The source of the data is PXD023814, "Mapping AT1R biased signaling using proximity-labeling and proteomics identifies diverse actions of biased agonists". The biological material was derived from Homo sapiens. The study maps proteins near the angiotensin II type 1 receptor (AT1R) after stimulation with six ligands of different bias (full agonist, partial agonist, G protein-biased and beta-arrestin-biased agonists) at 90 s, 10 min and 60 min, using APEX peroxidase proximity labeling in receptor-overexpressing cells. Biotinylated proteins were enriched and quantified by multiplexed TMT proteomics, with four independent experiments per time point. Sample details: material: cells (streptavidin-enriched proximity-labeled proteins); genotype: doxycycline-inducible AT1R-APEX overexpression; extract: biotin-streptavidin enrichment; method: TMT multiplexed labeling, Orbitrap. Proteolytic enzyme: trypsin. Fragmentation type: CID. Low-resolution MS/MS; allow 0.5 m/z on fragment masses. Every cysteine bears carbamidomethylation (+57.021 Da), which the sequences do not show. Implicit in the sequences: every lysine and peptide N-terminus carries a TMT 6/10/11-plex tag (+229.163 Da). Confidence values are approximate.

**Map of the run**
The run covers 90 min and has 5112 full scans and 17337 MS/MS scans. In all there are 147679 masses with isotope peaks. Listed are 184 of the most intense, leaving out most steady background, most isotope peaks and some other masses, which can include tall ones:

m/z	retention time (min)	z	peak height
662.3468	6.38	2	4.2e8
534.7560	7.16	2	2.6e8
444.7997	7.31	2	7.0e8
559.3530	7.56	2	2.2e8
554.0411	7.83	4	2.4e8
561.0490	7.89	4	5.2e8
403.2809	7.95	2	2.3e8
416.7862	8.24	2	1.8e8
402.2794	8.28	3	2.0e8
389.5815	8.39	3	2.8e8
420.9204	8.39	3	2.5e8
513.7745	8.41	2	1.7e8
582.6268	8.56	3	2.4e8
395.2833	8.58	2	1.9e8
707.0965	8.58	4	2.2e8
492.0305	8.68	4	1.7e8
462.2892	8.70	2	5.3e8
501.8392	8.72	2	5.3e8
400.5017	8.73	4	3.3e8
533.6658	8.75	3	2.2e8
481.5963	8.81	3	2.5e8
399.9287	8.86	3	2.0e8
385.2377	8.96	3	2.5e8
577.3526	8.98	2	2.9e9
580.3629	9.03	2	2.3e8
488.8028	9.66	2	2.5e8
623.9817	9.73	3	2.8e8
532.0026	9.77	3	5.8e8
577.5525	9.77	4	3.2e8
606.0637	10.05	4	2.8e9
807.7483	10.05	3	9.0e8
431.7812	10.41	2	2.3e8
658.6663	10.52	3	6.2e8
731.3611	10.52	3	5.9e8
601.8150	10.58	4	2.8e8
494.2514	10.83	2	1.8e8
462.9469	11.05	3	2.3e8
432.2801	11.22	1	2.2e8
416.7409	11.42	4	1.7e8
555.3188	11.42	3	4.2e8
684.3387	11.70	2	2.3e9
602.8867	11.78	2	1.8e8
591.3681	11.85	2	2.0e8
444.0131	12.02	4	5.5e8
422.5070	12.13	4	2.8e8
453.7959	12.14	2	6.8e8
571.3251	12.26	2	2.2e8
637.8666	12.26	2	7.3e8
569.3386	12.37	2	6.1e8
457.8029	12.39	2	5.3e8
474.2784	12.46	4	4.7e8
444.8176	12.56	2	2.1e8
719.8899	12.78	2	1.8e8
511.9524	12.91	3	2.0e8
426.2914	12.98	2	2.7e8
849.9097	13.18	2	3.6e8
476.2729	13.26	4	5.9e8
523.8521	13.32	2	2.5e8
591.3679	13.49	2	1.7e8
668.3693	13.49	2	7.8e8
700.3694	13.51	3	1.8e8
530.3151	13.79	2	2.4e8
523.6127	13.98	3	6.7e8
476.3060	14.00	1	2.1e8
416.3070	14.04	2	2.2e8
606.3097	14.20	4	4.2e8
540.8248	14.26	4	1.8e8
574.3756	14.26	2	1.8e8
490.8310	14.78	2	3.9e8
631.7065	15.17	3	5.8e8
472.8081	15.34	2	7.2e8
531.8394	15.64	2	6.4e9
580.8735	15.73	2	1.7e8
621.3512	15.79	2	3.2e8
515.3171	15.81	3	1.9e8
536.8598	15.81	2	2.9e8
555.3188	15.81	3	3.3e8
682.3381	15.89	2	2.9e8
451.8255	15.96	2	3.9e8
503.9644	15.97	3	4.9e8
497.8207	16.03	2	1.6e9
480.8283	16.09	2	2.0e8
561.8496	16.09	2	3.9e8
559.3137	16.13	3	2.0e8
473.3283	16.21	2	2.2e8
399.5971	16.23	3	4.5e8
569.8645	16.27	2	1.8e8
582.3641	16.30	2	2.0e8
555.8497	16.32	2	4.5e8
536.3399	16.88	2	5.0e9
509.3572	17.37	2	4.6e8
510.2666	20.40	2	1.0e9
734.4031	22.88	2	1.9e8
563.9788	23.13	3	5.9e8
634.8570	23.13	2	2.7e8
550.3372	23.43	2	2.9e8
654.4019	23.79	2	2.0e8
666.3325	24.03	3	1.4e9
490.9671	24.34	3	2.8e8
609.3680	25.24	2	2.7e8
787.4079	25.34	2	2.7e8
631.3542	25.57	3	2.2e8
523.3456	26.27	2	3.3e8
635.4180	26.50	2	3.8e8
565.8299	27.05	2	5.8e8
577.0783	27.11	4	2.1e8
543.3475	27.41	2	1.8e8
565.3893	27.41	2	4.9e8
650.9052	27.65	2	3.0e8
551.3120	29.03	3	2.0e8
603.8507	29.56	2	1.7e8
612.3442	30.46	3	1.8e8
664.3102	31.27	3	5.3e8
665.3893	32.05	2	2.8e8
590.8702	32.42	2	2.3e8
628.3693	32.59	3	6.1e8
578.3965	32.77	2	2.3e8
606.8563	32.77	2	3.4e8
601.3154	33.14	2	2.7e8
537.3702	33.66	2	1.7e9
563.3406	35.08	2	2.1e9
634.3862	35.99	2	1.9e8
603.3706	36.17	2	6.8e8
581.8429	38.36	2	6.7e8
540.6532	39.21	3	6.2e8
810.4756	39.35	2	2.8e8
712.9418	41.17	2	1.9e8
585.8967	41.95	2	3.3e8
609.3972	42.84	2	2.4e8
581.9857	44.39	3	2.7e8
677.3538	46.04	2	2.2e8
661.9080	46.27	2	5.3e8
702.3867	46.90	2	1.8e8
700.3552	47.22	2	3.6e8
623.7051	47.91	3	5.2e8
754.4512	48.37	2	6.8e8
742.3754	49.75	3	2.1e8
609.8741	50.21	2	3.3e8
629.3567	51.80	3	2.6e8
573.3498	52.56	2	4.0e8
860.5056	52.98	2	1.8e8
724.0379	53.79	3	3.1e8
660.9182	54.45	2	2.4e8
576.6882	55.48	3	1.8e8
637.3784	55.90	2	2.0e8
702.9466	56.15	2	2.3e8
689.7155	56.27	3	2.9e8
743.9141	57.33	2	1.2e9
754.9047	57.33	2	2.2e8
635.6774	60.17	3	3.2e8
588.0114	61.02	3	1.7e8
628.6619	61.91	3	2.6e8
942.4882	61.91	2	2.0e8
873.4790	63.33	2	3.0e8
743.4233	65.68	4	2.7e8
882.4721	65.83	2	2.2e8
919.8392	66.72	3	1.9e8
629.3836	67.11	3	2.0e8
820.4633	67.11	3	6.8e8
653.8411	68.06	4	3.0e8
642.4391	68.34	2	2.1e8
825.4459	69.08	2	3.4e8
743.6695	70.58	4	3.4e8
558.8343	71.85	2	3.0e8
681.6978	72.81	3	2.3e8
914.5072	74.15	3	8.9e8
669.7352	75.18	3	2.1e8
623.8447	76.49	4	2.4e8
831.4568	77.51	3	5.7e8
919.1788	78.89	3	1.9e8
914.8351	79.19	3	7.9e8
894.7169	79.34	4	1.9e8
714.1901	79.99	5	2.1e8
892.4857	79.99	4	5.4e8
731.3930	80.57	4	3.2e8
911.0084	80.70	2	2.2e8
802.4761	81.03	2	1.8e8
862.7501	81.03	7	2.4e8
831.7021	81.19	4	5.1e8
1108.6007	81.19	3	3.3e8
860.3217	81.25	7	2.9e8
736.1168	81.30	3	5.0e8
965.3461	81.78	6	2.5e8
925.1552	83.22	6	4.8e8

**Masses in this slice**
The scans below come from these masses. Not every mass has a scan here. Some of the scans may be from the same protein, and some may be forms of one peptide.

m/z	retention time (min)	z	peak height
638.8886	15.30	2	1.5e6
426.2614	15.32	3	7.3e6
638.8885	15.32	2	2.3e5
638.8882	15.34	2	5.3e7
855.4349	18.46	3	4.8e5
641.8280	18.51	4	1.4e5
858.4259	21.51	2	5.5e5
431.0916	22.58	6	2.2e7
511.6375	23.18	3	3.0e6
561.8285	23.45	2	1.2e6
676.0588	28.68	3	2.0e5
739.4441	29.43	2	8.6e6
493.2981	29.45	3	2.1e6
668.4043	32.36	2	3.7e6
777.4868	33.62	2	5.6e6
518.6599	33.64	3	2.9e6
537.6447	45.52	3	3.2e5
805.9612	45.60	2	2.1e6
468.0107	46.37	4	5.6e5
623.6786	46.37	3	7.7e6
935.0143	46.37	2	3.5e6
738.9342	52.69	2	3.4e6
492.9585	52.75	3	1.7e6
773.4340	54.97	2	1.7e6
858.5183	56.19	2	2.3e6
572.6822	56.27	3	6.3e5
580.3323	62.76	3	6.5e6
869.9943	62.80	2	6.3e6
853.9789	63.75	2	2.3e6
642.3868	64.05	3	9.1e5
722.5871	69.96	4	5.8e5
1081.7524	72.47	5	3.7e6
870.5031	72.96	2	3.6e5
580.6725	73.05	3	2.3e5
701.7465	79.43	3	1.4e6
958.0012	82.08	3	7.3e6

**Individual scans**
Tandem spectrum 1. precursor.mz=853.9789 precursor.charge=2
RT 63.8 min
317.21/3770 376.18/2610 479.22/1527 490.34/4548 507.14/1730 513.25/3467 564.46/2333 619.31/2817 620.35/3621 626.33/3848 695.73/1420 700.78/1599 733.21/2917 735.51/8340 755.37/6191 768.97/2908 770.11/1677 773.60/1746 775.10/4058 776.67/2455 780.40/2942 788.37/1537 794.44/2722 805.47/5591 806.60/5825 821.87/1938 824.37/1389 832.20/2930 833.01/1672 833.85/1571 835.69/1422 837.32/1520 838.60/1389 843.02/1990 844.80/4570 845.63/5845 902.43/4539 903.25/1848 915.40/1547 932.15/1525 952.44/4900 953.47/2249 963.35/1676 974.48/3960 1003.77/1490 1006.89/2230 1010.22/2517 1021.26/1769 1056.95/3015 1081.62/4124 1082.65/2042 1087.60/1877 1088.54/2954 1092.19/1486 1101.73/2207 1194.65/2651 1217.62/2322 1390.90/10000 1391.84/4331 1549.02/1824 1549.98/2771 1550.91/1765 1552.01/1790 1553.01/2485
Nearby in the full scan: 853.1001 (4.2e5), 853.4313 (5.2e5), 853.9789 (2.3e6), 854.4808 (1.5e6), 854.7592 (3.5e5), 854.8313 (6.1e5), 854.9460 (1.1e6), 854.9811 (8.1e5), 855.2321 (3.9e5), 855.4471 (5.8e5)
Call: SPVIEFWENK (confidence 0.99)
From: Sodium- and chloride-dependent creatine transporter 1 (SLC6A8, P48029)
Matched peaks:
ion	m/z
y1 +K	376.18
y2 +N	490.34
y3 +E	619.31
y4 +W	805.47
y5 +F	952.44
y6 +E	1081.62
y7 +I	1194.65
y9 +PV	1390.90
b1 +S	317.21
b3 +PV	513.25
b4 +I	626.33
b5 +E	755.37
b6 +F	902.43
b7 +W	1088.54
b8 +E	1217.62
y4-NH3	788.37
prec-H2O²⁺	844.80
b6 iso1	903.25
y5 iso1	953.47
y6 iso1	1082.65
y9 iso1	1391.84

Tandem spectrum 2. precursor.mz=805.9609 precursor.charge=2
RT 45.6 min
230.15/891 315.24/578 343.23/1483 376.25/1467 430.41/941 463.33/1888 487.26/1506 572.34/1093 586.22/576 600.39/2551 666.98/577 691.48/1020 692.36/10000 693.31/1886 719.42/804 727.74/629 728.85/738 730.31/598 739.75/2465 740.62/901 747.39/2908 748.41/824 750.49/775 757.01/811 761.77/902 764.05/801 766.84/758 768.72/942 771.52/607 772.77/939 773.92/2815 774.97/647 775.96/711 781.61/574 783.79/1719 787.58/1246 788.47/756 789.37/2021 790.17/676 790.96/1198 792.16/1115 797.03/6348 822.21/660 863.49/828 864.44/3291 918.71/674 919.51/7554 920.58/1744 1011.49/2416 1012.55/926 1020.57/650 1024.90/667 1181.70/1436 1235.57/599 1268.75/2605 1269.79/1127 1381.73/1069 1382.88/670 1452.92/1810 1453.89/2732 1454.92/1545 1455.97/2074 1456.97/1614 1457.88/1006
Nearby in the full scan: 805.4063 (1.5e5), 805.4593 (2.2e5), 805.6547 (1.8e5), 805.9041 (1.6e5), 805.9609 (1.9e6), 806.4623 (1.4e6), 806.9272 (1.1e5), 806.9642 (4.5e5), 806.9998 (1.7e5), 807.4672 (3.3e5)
Call: LSGLFGDTQSK (confidence 0.99)
From: Semaphorin-6A (SEMA6A, Q9H2E6)
Matched peaks:
ion	m/z
y1 +K	376.25
y2 +S	463.33
y4 +TQ	692.36
y6 +GD	864.44
y7 +F	1011.49
y9 +GL	1181.70
y10 +S	1268.75
b1 +L	343.23
b2 +S	430.41
b3 +G	487.26
b4 +L	600.39
b5 +F	747.39
b7 +GD	919.51
b8 +T	1020.57
b10 +QS	1235.57
y5-H2O	789.37
a1	315.24
a4	572.34
a5	719.42
prec-H2O²⁺	797.03
y4 iso1	693.31
b5 iso1	748.41
b7 iso1	920.58
y7 iso1	1012.55
y10 iso1	1269.79

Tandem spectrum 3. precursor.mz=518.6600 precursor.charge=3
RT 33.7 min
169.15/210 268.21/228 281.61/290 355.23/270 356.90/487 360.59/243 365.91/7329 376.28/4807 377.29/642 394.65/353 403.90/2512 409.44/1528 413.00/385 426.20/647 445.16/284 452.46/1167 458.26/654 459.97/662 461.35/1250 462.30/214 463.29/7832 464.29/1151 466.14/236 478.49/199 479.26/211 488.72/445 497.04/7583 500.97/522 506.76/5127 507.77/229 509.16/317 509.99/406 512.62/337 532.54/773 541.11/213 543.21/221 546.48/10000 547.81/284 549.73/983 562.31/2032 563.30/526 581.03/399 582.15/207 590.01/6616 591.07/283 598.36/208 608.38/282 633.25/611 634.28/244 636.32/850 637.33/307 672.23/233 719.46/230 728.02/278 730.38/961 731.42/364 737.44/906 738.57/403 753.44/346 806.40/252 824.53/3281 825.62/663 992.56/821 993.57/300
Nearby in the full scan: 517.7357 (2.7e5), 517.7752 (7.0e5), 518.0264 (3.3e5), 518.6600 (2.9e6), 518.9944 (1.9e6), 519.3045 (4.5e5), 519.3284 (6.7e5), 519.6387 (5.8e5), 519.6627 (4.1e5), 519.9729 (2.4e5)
Call: PVPITSPAVSK (confidence 0.99)
From: PDZ and LIM domain protein 5 (PDLIM5, Q96HC4)
Matched peaks:
ion	m/z
y1 +K	376.28
y2 +S	463.29
y3 +V	562.31
y3²⁺	281.61
y5 +PA	730.38
y5²⁺	365.91
y6²⁺ +S	409.44
b2 +PV	426.20
b4 +PI	636.32
b5 +T	737.44
b6 +S	824.53
b7²⁺ +P	461.35
b8 +A	992.56
b8²⁺	497.04
b9²⁺ +V	546.48
b10²⁺ +S	590.01
b5-H2O	719.46
b6-H2O²⁺	403.90
b7-H2O²⁺	452.46
y1 iso1	377.29
y2 iso1	464.29
y3 iso1	563.30
b4 iso1	637.33
y5 iso1	731.42
b5 iso1	738.57
b6 iso1	825.62
b8 iso1	993.57

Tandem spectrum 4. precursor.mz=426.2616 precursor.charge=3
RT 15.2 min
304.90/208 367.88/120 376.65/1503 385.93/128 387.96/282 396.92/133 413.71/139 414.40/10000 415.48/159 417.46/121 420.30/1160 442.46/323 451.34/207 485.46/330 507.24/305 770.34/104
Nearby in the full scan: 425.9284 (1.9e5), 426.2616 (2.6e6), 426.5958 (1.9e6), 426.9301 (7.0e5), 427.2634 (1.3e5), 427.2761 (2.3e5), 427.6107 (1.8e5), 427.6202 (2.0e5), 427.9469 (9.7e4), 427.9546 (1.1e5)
Call: ALAPSTMK (confidence 0.99)
From: Actin, cytoplasmic 2 (ACTG1, P63261) (or a close relative)
Matched peaks:
ion	m/z
y2 +MK	507.24
y3²⁺ +T	304.90
b2 +AL	414.40
b3 +A	485.46
b7²⁺	451.34
y5-H2O²⁺	387.96
b7-H2O²⁺	442.46
y1 or b6-H2O²⁺	376.65
prec-H2O³⁺	420.30
b2 iso1	415.48

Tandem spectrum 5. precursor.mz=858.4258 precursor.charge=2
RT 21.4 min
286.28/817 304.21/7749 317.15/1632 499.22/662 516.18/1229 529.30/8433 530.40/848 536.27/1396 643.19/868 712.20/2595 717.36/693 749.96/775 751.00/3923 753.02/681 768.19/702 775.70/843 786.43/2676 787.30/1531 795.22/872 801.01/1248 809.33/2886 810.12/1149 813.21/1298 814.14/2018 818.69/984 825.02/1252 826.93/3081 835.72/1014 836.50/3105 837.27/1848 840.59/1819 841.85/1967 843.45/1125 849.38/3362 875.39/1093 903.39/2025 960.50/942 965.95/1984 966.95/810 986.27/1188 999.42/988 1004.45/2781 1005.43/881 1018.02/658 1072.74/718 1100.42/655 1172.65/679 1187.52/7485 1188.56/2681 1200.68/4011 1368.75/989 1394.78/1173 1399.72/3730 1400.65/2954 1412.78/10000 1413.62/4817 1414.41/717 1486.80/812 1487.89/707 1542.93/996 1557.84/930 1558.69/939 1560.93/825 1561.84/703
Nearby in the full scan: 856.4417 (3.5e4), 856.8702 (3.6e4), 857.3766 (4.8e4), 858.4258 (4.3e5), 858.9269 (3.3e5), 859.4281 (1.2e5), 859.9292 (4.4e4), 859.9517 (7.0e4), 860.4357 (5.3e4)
Call: SPDSTWTPVPDER (confidence 0.99)
From: Semaphorin-6A (SEMA6A, Q9H2E6)
Matched peaks:
ion	m/z
y2 +ER	304.21
y4 +PD	516.18
y6 +PV	712.20
y7 +T	813.21
y8 +W	999.42
y9 +T	1100.42
y10 +S	1187.52
y12 +PD	1399.72
b1 +S	317.15
b3 +PD	529.30
b5 +ST	717.36
b6 +W	903.39
b7 +T	1004.45
b9 +PV	1200.68
b11 +PD	1412.78
y4-NH3	499.22
b11-H2O	1394.78
a9	1172.65
prec-H2O²⁺	849.38
b3 iso1	530.40
b7 iso1	1005.43
y10 iso1	1188.56
y12 iso1	1400.65
b11 iso1	1413.62

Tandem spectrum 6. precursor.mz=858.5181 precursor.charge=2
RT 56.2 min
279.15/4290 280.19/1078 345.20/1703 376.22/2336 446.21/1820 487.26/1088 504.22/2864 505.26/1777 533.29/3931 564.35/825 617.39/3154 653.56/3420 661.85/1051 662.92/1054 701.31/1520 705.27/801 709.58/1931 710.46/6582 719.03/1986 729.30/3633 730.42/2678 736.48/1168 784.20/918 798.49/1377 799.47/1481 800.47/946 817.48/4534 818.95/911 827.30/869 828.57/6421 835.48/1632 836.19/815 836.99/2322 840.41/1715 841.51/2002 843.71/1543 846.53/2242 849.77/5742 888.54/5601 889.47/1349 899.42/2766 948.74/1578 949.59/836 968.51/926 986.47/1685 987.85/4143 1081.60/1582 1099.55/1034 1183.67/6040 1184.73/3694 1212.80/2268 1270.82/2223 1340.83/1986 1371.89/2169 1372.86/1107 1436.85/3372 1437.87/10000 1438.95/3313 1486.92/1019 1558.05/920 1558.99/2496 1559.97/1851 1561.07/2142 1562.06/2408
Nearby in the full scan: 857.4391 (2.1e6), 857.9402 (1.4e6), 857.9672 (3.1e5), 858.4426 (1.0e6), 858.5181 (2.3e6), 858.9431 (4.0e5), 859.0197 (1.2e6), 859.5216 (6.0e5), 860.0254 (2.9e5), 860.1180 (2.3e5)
Call: DTSPVVASLLQK (confidence 0.99)
From: Arrestin domain-containing protein 1 (ARRDC1, Q8N5I2)
Matched peaks:
ion	m/z
y1 +K	376.22
y2 +Q	504.22
y3 +L	617.39
y4 +L	730.42
y5 +S	817.48
y6 +A	888.54
y9 +PVV	1183.67
y10 +S	1270.82
y11 +T	1371.89
b1 +D	345.20
b2 +T	446.21
b3 +S	533.29
b5 +PV	729.30
b6 +V	828.57
b7 +A	899.42
b8 +S	986.47
b9 +L	1099.55
b11 +LQ	1340.83
y2-NH3	487.26
y5-H2O	799.47
b8-H2O	968.51
b9-H2O	1081.60
a5	701.31
prec-H2O²⁺	849.77
y6 iso1	889.47
y9 iso1	1184.73
y11 iso1	1372.86

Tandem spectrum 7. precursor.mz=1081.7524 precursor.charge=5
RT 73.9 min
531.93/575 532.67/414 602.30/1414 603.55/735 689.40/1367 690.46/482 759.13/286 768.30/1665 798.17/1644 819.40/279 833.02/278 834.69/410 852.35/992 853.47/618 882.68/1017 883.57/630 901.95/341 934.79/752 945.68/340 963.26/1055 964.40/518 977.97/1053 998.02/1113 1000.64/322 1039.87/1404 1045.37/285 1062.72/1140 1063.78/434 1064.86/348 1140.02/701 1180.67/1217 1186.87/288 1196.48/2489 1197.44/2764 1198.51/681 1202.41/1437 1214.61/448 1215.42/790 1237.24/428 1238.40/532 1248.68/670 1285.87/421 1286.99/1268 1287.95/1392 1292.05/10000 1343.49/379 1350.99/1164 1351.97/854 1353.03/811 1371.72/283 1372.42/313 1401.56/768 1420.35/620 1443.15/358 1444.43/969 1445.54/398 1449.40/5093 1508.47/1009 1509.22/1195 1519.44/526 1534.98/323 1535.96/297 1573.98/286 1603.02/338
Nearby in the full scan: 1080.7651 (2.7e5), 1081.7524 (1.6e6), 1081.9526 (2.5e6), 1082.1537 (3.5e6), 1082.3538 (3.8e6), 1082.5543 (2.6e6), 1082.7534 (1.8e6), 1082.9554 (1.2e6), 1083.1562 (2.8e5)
Call: no reliable match

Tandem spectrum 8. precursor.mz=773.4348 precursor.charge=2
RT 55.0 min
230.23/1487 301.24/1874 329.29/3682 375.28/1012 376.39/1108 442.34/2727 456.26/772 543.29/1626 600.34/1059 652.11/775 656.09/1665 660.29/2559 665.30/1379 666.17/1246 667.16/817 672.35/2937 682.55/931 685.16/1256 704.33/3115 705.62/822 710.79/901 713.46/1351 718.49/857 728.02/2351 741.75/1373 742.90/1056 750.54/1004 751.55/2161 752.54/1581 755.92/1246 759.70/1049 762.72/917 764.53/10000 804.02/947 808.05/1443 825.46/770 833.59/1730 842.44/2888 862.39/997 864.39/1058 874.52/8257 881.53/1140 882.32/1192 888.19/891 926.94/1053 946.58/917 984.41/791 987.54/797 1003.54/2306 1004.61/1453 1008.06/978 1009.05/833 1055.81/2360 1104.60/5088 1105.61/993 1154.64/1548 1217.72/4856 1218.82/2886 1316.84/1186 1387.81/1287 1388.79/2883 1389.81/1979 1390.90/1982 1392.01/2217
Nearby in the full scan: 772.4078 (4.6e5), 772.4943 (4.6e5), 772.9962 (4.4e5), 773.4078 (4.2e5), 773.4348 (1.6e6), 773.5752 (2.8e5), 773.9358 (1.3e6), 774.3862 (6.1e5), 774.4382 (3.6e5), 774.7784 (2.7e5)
Call: VLTGLENVVCGR (confidence 0.99)
From: Colorectal mutant cancer protein (MCC, P23508)
Matched peaks:
ion	m/z
y6	704.33
y7 +E	833.59
y8 +L	946.58
y9 +G	1003.54
y10 +T	1104.60
y11 +L	1217.72
b1 +V	329.29
b2 +L	442.34
b3 +T	543.29
b4 +G	600.34
b5 +L	713.46
b6 +E	842.44
b8 +NV	1055.81
b9 +V	1154.64
b6-NH3	825.46
a1	301.24
prec-H2O²⁺	764.53
y9 iso1	1004.61
y10 iso1	1105.61
y11 iso1	1218.82

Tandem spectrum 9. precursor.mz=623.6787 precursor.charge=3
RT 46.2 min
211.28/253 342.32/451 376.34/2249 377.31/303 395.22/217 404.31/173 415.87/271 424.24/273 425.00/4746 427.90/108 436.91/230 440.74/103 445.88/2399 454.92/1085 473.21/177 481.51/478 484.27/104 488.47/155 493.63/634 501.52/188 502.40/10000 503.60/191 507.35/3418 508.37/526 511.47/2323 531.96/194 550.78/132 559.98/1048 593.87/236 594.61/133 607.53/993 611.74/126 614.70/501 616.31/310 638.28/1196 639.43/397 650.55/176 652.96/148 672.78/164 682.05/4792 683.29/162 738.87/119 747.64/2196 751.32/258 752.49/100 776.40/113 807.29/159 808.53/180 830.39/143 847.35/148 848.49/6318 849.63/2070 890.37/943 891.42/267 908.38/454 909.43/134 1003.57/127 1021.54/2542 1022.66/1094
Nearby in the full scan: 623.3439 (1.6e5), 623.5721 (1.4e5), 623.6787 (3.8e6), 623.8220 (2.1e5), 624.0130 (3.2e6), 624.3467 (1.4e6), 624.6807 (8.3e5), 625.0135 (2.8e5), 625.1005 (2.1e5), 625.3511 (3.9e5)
Call: GTSSSSATLPLMMK (confidence 0.99)
From: Neutral amino acid transporter B(0) (SLC1A5, Q15758)
Matched peaks:
ion	m/z
y2 +MK	507.35
y3 +M	638.28
y4 +L	751.32
y5 +P	848.49
y5²⁺	425.00
y6²⁺ +L	481.51
b8	908.38
b8²⁺	454.92
b9 +L	1021.54
b9²⁺	511.47
b10²⁺ +P	559.98
b11²⁺ +L	616.31
b12²⁺ +M	682.05
b13²⁺ +M	747.64
b7-H2O²⁺	395.22
b8-H2O	890.37
b8-H2O²⁺	445.88
b9-H2O²⁺	502.40
b11-H2O²⁺	607.53
y1 or y4²⁺	376.34
y2 iso1	508.37
y3 iso1	639.43
y4 iso1	752.49
y5 iso1	849.63
b8-H2O iso1	891.42
b8 iso1	909.43
b9 iso1	1022.66

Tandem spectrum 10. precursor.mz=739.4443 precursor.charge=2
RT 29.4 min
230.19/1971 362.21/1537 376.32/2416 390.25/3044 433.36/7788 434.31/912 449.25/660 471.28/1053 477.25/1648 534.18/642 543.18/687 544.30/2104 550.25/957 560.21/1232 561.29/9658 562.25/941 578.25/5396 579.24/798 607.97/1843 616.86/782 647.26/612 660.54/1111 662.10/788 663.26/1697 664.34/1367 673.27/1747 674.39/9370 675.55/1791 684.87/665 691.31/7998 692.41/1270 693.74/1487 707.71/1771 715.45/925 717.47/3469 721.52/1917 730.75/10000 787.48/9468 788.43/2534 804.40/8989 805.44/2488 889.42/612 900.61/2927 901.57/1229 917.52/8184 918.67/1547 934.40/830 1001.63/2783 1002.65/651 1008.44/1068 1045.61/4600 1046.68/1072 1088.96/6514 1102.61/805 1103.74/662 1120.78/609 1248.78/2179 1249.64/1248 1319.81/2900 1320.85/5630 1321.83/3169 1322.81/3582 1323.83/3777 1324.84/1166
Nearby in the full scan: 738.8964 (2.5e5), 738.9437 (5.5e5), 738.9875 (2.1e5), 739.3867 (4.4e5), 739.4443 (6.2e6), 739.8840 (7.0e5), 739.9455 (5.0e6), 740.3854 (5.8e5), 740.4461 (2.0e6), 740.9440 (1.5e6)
Call: CSTILLQGK (confidence 0.99)
From: Sodium/potassium-transporting ATPase subunit alpha-3 (ATP1A3, P13637)
Matched peaks:
ion	m/z
y1 +K	376.32
y2 +G	433.36
y3 +Q	561.29
y4 +L	674.39
y5 +L	787.48
y6 +I	900.61
y7 +T	1001.63
b1 +C	390.25
b2 +S	477.25
b3 +T	578.25
b4 +I	691.31
b5 +L	804.40
b6 +L	917.52
b7 +Q	1045.61
b8 +G	1102.61
y3-H2O	543.18
y3-NH3	544.30
b3-H2O	560.21
b4-H2O	673.27
a1	362.21
a2	449.25
a3	550.25
prec-H2O²⁺	730.75
y2 iso1	434.31
y3 iso1	562.25
b3 iso1	579.24
y4 iso1	675.55
b4 iso1	692.41
y5 iso1	788.43
b5 iso1	805.44
y6 iso1	901.57
b6 iso1	918.67
y7 iso1	1002.65
b7 iso1	1046.68
b8 iso1	1103.74

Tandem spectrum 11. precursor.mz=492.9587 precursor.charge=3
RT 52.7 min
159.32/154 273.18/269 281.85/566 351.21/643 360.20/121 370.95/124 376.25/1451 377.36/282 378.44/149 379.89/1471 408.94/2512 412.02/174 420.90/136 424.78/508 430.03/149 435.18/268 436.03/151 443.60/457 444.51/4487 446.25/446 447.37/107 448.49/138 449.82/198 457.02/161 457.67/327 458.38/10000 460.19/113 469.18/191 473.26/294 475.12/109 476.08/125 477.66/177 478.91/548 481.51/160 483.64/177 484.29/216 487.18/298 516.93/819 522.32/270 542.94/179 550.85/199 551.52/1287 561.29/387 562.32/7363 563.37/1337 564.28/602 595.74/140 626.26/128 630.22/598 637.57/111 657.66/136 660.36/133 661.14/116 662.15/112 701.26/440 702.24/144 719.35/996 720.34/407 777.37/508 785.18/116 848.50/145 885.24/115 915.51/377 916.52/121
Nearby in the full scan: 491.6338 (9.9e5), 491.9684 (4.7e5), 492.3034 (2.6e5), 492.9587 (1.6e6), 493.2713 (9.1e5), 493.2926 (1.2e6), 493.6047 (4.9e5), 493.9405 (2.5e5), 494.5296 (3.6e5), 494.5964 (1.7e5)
Call: FEVNPVWK (confidence 0.99)
From: CTP synthase 1 (CTPS1, P17812)
Matched peaks:
ion	m/z
y1 +K	376.25
y2 +W	562.32
y2²⁺	281.85
y4²⁺ +PV	379.89
b4	719.35
b5²⁺ +P	408.94
b6 +V	915.51
b6²⁺	458.38
b7²⁺ +W	551.52
b4-H2O²⁺	351.21
prec-H2O³⁺	487.18
y2 iso1	563.37
b4 iso1	720.34
b6 iso1	916.52

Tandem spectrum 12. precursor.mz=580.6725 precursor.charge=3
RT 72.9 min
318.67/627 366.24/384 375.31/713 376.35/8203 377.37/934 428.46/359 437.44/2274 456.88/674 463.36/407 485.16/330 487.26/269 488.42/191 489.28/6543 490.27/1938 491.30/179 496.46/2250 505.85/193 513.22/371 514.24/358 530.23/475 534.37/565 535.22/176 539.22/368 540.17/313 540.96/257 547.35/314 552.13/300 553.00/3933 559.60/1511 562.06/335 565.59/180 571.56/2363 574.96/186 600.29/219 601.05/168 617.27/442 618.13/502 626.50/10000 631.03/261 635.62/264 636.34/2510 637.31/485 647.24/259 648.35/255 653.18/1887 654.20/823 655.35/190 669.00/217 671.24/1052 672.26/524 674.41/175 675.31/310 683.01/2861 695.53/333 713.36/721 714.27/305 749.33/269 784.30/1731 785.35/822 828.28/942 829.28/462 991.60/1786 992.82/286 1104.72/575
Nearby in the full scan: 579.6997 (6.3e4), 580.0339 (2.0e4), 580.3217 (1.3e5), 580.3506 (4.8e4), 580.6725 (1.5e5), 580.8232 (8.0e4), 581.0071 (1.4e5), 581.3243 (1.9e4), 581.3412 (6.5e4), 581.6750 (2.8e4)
Call: EQLIDYLM(ox)LK (confidence 0.99)
From: Erbin (ERBIN, Q96RT1)
Matched peaks:
ion	m/z
y1 +K	376.35
y2 +L	489.28
y3 +M(ox)	636.34
y4 +L	749.33
y5²⁺ +Y	456.88
b2 +EQ	487.26
b3 +L	600.29
b4 +I	713.36
b5 +D	828.28
b6 +Y	991.60
b6²⁺	496.46
b7 +L	1104.72
b7²⁺	553.00
b8²⁺ +M(ox)	626.50
b9²⁺ +L	683.01
y1 iso1	377.37
y2 iso1	490.27
y3 iso1	637.31
b4 iso1	714.27
b5 iso1	829.28

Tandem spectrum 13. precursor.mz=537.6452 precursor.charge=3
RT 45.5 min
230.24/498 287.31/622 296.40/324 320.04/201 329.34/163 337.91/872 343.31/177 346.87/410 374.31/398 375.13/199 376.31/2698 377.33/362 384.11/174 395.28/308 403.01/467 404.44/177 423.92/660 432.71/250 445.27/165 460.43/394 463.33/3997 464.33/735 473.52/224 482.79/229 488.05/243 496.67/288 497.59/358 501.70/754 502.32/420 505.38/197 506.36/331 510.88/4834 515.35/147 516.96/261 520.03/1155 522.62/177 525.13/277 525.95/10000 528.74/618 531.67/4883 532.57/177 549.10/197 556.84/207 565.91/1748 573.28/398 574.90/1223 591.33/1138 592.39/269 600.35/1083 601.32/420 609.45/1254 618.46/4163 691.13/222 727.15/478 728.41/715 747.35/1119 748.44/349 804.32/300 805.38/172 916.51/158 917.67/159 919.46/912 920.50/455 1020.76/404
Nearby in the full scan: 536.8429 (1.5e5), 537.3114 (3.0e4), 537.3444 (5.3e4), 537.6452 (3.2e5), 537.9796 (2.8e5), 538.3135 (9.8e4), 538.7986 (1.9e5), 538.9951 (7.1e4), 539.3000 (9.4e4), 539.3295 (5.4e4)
The same neutral mass as scan 2, in a different charge state and at about the same time. The peaks in common include scan 2's b4, b5, b7, y1 and y2.
Call: LSGLFGDTQSK (confidence 0.99)
From: Semaphorin-6A (SEMA6A, Q9H2E6)
Matched peaks:
ion	m/z
y1 +K	376.31
y2 +S	463.33
y3 +Q	591.33
y6²⁺ +GDT	432.71
y7²⁺ +F	506.36
b4	600.35
b5 +F	747.35
b5²⁺	374.31
b7 +GD	919.46
b8²⁺ +T	510.88
b9²⁺ +Q	574.90
b10²⁺ +S	618.46
y3-H2O	573.28
b8-H2O²⁺	501.70
b9-H2O²⁺	565.91
b10-H2O²⁺	609.45
prec-H2O³⁺	531.67
y1 iso1	377.33
y2 iso1	464.33
y3 iso1	592.39
b4 iso1	601.32
b5 iso1	748.44
b7 iso1	920.50

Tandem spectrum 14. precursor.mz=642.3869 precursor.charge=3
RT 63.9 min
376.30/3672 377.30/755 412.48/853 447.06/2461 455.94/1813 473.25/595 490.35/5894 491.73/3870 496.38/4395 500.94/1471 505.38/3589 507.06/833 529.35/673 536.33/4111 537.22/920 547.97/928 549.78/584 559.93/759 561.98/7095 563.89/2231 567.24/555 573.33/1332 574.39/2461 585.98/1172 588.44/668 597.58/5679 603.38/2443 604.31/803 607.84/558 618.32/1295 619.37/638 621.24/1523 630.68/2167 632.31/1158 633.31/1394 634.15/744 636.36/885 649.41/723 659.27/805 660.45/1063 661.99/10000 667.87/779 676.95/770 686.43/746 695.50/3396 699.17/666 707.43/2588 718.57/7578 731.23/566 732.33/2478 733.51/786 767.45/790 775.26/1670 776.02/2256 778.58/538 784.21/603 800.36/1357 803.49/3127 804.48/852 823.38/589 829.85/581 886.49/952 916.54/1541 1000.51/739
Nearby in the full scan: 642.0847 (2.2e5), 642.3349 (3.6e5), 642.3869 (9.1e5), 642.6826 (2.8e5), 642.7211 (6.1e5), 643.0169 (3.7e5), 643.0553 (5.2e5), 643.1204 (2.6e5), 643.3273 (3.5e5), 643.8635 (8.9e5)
Call: ITELHSVIAELNK (confidence 0.99)
From: Colorectal mutant cancer protein (MCC, P23508)
Matched peaks:
ion	m/z
y1 +K	376.30
y2 +N	490.35
y3 +L	603.38
y5 +AE	803.49
y6 +I	916.54
y10²⁺	676.95
b3 +ITE	573.33
b4 +L	686.43
b5 +H	823.38
b5²⁺	412.48
b6²⁺ +S	455.94
b7²⁺ +V	505.38
b8²⁺ +I	561.98
b9²⁺ +A	597.58
b10²⁺ +E	661.99
b11²⁺ +L	718.57
y2-NH3	473.25
y10-H2O²⁺	667.87
b7-H2O²⁺	496.38
b9-H2O²⁺	588.44
y4 or y11-H2O²⁺	732.33
prec-H2O³⁺	636.36
y1 iso1	377.30
y3 iso1	604.31
y5 iso1	804.48

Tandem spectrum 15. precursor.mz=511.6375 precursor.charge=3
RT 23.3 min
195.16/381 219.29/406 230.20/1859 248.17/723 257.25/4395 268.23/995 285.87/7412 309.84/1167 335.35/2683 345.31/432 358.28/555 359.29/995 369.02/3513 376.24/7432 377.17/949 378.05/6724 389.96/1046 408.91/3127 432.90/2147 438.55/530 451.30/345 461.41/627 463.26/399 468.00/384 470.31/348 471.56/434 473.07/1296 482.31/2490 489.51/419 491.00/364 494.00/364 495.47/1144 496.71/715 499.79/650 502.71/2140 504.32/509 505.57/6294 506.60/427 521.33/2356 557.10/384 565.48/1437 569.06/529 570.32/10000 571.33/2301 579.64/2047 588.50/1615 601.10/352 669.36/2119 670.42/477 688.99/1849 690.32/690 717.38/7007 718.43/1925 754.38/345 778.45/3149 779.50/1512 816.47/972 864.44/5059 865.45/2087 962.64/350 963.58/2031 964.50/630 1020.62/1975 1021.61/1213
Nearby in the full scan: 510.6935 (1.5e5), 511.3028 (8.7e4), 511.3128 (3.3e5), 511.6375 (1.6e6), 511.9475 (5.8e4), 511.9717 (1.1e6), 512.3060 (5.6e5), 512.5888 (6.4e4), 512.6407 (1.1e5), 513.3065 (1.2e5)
Call: QYPVFVGHK (confidence 0.99)
From: Semaphorin-6A (SEMA6A, Q9H2E6)
Matched peaks:
ion	m/z
y1 +K	376.24
y2²⁺ +H	257.25
y3 +G	570.32
y3²⁺	285.87
y4 +V	669.36
y4²⁺	335.35
y5 +F	816.47
y5²⁺	408.91
y8²⁺ +YPV	588.50
b2 +QY	521.33
b3²⁺ +P	309.84
b4 +V	717.38
b5 +F	864.44
b5²⁺	432.90
b6 +V	963.58
b6²⁺	482.31
b7 +G	1020.62
b2-NH3	504.32
b4²⁺ or y1-NH3	359.29
prec-H2O³⁺	505.57
y1 iso1	377.17
y3 iso1	571.33
y4 iso1	670.42
b4 iso1	718.43
b5 iso1	865.45
b6 iso1	964.50
b7 iso1	1021.61

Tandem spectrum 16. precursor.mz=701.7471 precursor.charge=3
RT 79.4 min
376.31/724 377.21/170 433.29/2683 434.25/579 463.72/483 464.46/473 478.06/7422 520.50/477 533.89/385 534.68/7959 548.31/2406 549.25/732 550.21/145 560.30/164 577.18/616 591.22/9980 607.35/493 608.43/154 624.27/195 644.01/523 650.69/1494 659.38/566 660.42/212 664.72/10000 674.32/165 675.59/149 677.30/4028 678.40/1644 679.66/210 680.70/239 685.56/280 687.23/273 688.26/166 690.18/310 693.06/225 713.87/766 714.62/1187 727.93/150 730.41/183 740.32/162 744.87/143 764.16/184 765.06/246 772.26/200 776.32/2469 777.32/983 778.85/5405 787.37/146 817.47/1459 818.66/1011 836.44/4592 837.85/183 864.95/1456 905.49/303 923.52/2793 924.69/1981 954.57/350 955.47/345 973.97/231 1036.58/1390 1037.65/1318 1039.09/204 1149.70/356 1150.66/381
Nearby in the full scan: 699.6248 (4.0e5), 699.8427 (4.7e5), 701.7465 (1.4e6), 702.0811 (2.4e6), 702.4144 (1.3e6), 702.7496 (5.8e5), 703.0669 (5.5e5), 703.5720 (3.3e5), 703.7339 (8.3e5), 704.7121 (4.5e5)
Call: TLYPLHILFVEDGK (confidence 0.99)
From: AP-1 complex subunit beta-1 (AP1B1, Q10567)
Matched peaks:
ion	m/z
y1 +K	376.31
y2 +G	433.29
y3 +D	548.31
y4 +E	677.30
y5 +V	776.32
y6 +F	923.52
y7 +L	1036.58
y8 +I	1149.70
y9²⁺ +H	644.01
b3 +TLY	607.35
b5 +PL	817.47
b6 +H	954.57
b6²⁺	478.06
b7²⁺ +I	534.68
b8²⁺ +L	591.22
b9²⁺ +F	664.72
b10²⁺ +V	713.87
b11²⁺ +E	778.85
b12²⁺ +D	836.44
b13²⁺ +G	864.95
y4-H2O	659.38
y6-H2O	905.49
y1 iso1	377.21
y2 iso1	434.25
y3 iso1	549.25
b3 iso1	608.43
y4 iso1	678.40
y5 iso1	777.32
y6 iso1	924.69

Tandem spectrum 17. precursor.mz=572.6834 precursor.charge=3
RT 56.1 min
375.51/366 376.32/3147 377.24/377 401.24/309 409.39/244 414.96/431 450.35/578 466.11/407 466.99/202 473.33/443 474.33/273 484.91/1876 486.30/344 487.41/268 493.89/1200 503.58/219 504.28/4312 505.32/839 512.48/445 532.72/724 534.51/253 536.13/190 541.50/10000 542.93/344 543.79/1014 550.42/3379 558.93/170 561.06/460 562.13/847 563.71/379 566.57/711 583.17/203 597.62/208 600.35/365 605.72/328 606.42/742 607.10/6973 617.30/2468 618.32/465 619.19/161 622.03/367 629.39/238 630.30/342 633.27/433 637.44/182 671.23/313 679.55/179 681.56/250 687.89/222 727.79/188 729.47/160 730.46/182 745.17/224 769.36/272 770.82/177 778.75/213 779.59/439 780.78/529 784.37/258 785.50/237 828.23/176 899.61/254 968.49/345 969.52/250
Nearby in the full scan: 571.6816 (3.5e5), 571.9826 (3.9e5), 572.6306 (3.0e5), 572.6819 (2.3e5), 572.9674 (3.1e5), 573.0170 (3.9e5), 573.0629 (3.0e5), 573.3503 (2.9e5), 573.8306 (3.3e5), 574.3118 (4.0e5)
Same neutral mass as scan 6, in a different charge state and at about the same time. Recurring here: scan 6's b7, y1, y2 and y3.
Call: DTSPVVASLLQK (confidence 0.99)
From: Arrestin domain-containing protein 1 (ARRDC1, Q8N5I2)
Matched peaks:
ion	m/z
y1 +K	376.32
y2 +Q	504.28
y3 +L	617.30
y8²⁺	543.79
b4	630.30
b7 +VVA	899.61
b8²⁺ +S	493.89
b9²⁺ +L	550.42
b10²⁺ +L	607.10
b8-H2O²⁺	484.91
b9-H2O²⁺	541.50
y1 iso1	377.24
y3 iso1	618.32

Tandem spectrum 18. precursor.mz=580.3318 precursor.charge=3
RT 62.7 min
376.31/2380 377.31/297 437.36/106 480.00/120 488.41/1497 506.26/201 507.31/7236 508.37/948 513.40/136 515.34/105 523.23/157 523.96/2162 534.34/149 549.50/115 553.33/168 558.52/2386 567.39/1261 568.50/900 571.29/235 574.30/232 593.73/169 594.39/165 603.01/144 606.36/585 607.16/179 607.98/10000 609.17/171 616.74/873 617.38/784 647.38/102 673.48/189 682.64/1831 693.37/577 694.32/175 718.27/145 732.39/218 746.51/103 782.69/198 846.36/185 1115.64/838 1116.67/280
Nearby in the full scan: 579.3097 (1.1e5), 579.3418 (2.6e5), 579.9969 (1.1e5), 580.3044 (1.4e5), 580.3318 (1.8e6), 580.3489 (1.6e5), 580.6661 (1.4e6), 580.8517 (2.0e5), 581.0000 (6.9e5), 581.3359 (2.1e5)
Call: IEFLNEASVMK (confidence 0.99)
From: Insulin receptor (INSR, P06213) (or a close relative)
Matched peaks:
ion	m/z
y1 +K	376.31
y2 +M	507.31
y3 +V	606.36
y4 +S	693.37
b4	732.39
b6²⁺ +NE	488.41
b7²⁺ +A	523.96
b8²⁺ +S	567.39
b9²⁺ +V	616.74
b10²⁺ +M	682.64
b8-H2O	1115.64
b8-H2O²⁺	558.52
b9-H2O²⁺	607.98
prec-H2O³⁺	574.30
y1 iso1	377.31
y2 iso1	508.37
y3 iso1	607.16
y4 iso1	694.32
b8-H2O iso1	1116.67

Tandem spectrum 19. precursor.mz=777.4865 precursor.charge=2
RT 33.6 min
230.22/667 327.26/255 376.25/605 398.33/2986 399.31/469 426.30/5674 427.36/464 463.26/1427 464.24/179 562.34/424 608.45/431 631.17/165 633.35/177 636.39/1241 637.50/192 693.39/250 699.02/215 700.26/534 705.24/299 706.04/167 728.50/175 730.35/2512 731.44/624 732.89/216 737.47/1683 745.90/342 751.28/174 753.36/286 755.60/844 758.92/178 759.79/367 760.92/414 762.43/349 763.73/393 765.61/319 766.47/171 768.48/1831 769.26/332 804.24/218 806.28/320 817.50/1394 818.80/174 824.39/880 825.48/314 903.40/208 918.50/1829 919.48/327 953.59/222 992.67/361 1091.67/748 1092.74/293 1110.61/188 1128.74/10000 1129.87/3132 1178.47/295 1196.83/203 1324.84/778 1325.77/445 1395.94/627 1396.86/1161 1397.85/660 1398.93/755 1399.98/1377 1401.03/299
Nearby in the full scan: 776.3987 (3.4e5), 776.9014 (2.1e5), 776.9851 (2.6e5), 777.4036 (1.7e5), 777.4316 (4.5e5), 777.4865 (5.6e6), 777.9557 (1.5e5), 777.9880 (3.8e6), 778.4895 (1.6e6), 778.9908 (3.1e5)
The same neutral mass as scan 3, in a different charge state and at about the same time. Shared peaks include that scan's b4, b5, b6, b8, y1, y2, y3 and y5.
Call: PVPITSPAVSK (confidence 0.99)
From: PDZ and LIM domain protein 5 (PDLIM5, Q96HC4)
Matched peaks:
ion	m/z
y1 +K	376.25
y2 +S	463.26
y3 +V	562.34
y4 +A	633.35
y5 +P	730.35
y6 +S	817.50
y7 +T	918.50
y9 +PI	1128.74
b1 +P	327.26
b2 +V	426.30
b4 +PI	636.39
b5 +T	737.47
b6 +S	824.39
b8 +PA	992.67
b9 +V	1091.67
y9-H2O	1110.61
a2	398.33
a4	608.45
prec-H2O²⁺	768.48
b2 iso1	427.36
y2 iso1	464.24
b4 iso1	637.50
y5 iso1	731.44
b6 iso1	825.48
y7 iso1	919.48
b9 iso1	1092.74
y9 iso1	1129.87

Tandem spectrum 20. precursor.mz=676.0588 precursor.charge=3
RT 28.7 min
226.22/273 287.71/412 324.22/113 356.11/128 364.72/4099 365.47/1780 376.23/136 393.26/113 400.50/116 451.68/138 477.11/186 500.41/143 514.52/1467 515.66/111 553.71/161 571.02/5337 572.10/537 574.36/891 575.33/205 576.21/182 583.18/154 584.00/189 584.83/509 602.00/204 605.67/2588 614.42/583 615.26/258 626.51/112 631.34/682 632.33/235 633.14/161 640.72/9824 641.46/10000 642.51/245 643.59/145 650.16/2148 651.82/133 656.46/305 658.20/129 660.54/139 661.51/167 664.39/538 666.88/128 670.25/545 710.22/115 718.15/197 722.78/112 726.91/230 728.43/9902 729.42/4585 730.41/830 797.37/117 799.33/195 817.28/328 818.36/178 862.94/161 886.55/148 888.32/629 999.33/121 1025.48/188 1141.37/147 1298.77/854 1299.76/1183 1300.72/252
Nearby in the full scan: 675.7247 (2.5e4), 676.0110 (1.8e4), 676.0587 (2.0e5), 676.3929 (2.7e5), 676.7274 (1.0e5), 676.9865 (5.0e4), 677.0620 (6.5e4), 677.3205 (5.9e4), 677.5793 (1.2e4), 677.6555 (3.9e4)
Call: PSTSSQPILSAPGPTK (confidence 0.99)
From: E3 ubiquitin-protein ligase HECTD1 (HECTD1, Q9ULT8)
Matched peaks:
ion	m/z
y3 +PTK	574.36
y3²⁺	287.71
y4 +G	631.34
y5 +P	728.43
y5²⁺	364.72
b8²⁺	514.52
b9²⁺ +L	571.02
b11 +SA	1298.77
b11²⁺	650.16
b13²⁺ +PG	726.91
b11-H2O²⁺	640.72
y10²⁺ or b10-H2O²⁺	605.67
prec-H2O³⁺	670.25
y3 iso1	575.33
y4 iso1	632.33
y5 iso1	729.42

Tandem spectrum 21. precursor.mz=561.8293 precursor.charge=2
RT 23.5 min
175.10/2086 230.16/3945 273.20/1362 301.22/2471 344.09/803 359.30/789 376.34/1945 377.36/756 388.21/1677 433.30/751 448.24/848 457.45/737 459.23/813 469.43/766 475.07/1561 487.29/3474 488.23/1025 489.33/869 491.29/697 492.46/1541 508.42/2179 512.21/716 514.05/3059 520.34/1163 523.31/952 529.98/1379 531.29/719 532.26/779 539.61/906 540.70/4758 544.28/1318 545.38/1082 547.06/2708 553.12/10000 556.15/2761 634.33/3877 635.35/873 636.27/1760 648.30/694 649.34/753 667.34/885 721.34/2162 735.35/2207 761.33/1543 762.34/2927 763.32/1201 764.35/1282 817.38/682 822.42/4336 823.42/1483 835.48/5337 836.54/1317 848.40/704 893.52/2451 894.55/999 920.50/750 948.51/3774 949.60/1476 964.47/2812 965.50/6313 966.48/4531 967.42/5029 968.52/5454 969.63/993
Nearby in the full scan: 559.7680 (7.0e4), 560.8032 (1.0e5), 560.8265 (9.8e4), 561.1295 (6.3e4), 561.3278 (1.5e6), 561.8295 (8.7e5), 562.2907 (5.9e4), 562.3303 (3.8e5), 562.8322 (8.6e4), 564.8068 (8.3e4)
Call: ASVFSNLR (confidence 0.99)
From: Formin-2 (FMN2, Q9NZ56)
Matched peaks:
ion	m/z
y1 +R	175.10
y5	636.27
y6 +V	735.35
y7 +S	822.42
b1 +A	301.22
b2 +S	388.21
b3 +V	487.29
b4 +F	634.33
b5 +S	721.34
b6 +N	835.48
b7 +L	948.51
y6-H2O²⁺	359.30
b3-H2O	469.43
b6-H2O	817.38
a1	273.20
a3	459.23
a7	920.50
prec-H2O²⁺	553.12
b3 iso1	488.23
b4 iso1	635.35
y7 iso1	823.42
b6 iso1	836.54
b7 iso1	949.60

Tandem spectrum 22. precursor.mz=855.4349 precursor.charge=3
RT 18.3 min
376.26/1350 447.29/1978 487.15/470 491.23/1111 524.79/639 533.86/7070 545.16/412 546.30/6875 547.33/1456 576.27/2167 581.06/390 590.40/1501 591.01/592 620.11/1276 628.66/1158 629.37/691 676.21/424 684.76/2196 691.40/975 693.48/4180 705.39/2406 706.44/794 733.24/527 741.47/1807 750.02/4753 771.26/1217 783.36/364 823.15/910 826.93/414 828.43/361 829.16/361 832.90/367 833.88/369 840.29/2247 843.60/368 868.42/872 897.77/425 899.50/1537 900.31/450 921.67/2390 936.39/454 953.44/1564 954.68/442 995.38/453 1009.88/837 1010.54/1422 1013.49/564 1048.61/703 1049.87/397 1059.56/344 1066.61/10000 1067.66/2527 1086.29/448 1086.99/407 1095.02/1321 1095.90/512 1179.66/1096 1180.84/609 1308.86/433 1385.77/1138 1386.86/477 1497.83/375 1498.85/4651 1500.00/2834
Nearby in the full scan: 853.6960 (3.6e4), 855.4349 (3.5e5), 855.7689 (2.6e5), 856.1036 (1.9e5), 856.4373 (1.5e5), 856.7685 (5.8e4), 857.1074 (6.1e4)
Call: STQPQQNNEELPTYEEAK (confidence 0.99)
From: Angiomotin-like protein 1 (AMOTL1, Q8IY63)
Matched peaks:
ion	m/z
y1 +K	376.26
y2 +A	447.29
y3 +E	576.27
y4 +E	705.39
y5 +Y	868.42
y7 +PT	1066.61
y7²⁺	533.86
y8 +L	1179.66
y8²⁺	590.40
y12²⁺	833.88
y15²⁺ +PQQ	1009.88
b3 +STQ	546.30
b5 +PQ	771.26
b6 +Q	899.50
b7 +N	1013.49
b9²⁺ +NE	628.66
b10 +E	1385.77
b10²⁺	693.48
b11 +L	1498.85
b11²⁺	750.02
b16²⁺	1059.56
b17²⁺ +A	1095.02
y7-H2O	1048.61
b14-H2O²⁺	921.67
b3 iso1	547.33
y4 iso1	706.44
b6 iso1	900.31
y7 iso1	1067.66
y8 iso1	1180.84
b10 iso1	1386.86
b11 iso1	1500.00

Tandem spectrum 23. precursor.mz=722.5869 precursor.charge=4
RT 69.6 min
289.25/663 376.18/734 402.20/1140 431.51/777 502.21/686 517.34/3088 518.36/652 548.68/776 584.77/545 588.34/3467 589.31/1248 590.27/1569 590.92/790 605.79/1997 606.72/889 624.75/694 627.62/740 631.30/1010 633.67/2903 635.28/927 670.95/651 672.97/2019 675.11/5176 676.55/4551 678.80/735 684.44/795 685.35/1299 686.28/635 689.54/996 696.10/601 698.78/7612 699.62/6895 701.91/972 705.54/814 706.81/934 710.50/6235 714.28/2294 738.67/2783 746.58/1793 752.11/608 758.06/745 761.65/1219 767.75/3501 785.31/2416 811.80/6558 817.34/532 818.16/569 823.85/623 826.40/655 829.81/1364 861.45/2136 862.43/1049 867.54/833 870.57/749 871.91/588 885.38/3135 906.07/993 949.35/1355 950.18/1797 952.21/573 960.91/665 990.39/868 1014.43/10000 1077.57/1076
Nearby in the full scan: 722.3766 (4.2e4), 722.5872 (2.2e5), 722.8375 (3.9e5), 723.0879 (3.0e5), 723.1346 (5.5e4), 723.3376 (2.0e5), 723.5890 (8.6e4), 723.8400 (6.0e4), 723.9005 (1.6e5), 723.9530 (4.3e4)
Call: ANHGPGMAMNWPQFEEWSADLNR (confidence 0.99)
From: Protein kinase C and casein kinase substrate in neurons protein 2 (PACSIN2, Q9UNF0)
Matched peaks:
ion	m/z
y2 +NR	289.25
y3 +L	402.20
y4 +D	517.34
y5 +A	588.34
y6 +S	675.11
y7 +W	861.45
y8 +E	990.39
y12²⁺	746.58
b10²⁺	605.79
b11²⁺ +W	698.78
b13²⁺ +PQ	811.80
b14²⁺ +F	885.38
b15²⁺ +E	949.35
b16²⁺ +E	1014.43
y4 iso1	518.36
y5 iso1	589.31
y7 iso1	862.43

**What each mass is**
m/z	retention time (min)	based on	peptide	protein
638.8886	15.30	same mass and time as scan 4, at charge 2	ALAPSTMK	ACTG1 (or a close relative)
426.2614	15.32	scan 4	ALAPSTMK	ACTG1 (or a close relative)
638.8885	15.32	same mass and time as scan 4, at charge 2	ALAPSTMK	ACTG1 (or a close relative)
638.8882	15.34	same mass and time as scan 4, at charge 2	ALAPSTMK	ACTG1 (or a close relative)
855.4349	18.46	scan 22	STQPQQNNEELPTYEEAK	AMOTL1
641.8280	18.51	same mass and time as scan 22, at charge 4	STQPQQNNEELPTYEEAK	AMOTL1
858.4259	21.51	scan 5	SPDSTWTPVPDER	SEMA6A
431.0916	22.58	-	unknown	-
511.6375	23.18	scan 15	QYPVFVGHK	SEMA6A
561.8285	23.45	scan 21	ASVFSNLR	FMN2
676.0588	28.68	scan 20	PSTSSQPILSAPGPTK	HECTD1
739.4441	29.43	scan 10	CSTILLQGK	ATP1A3
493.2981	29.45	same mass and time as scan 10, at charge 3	CSTILLQGK	ATP1A3
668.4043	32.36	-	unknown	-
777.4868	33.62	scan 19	PVPITSPAVSK	PDLIM5
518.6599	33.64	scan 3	PVPITSPAVSK	PDLIM5
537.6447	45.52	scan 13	LSGLFGDTQSK	SEMA6A
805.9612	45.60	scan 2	LSGLFGDTQSK	SEMA6A
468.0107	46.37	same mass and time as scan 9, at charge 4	GTSSSSATLPLMMK	SLC1A5
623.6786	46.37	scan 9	GTSSSSATLPLMMK	SLC1A5
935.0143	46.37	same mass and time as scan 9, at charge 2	GTSSSSATLPLMMK	SLC1A5
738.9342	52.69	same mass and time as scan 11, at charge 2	FEVNPVWK	CTPS1
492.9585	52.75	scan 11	FEVNPVWK	CTPS1
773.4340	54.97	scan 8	VLTGLENVVCGR	MCC
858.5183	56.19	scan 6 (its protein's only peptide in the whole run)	DTSPVVASLLQK	ARRDC1 (rests on one peptide)
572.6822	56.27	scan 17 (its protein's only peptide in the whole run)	DTSPVVASLLQK	ARRDC1 (rests on one peptide)
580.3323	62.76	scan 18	IEFLNEASVMK	INSR (or a close relative)
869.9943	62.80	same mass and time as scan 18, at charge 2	IEFLNEASVMK	INSR (or a close relative)
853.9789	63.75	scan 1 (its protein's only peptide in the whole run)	SPVIEFWENK	SLC6A8 (rests on one peptide)
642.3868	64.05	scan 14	ITELHSVIAELNK	MCC
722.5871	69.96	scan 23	ANHGPGMAMNWPQFEEWSADLNR	PACSIN2
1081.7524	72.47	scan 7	unknown	-
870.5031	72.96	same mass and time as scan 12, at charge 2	EQLIDYLM(ox)LK	ERBIN
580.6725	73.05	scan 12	EQLIDYLM(ox)LK	ERBIN
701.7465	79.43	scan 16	TLYPLHILFVEDGK	AP1B1
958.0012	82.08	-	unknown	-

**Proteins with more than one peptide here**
- Scans 2, 5, 13 and 15: 3 peptides of Semaphorin-6A (SEMA6A, Q9H2E6). These scans cover residues 37-45, 348-360 and 705-715 of its 1030 residues.
- Scans 8 and 14: 2 peptides of Colorectal mutant cancer protein (MCC, P23508). These scans cover residues 82-94 and 165-176 of its 829 residues.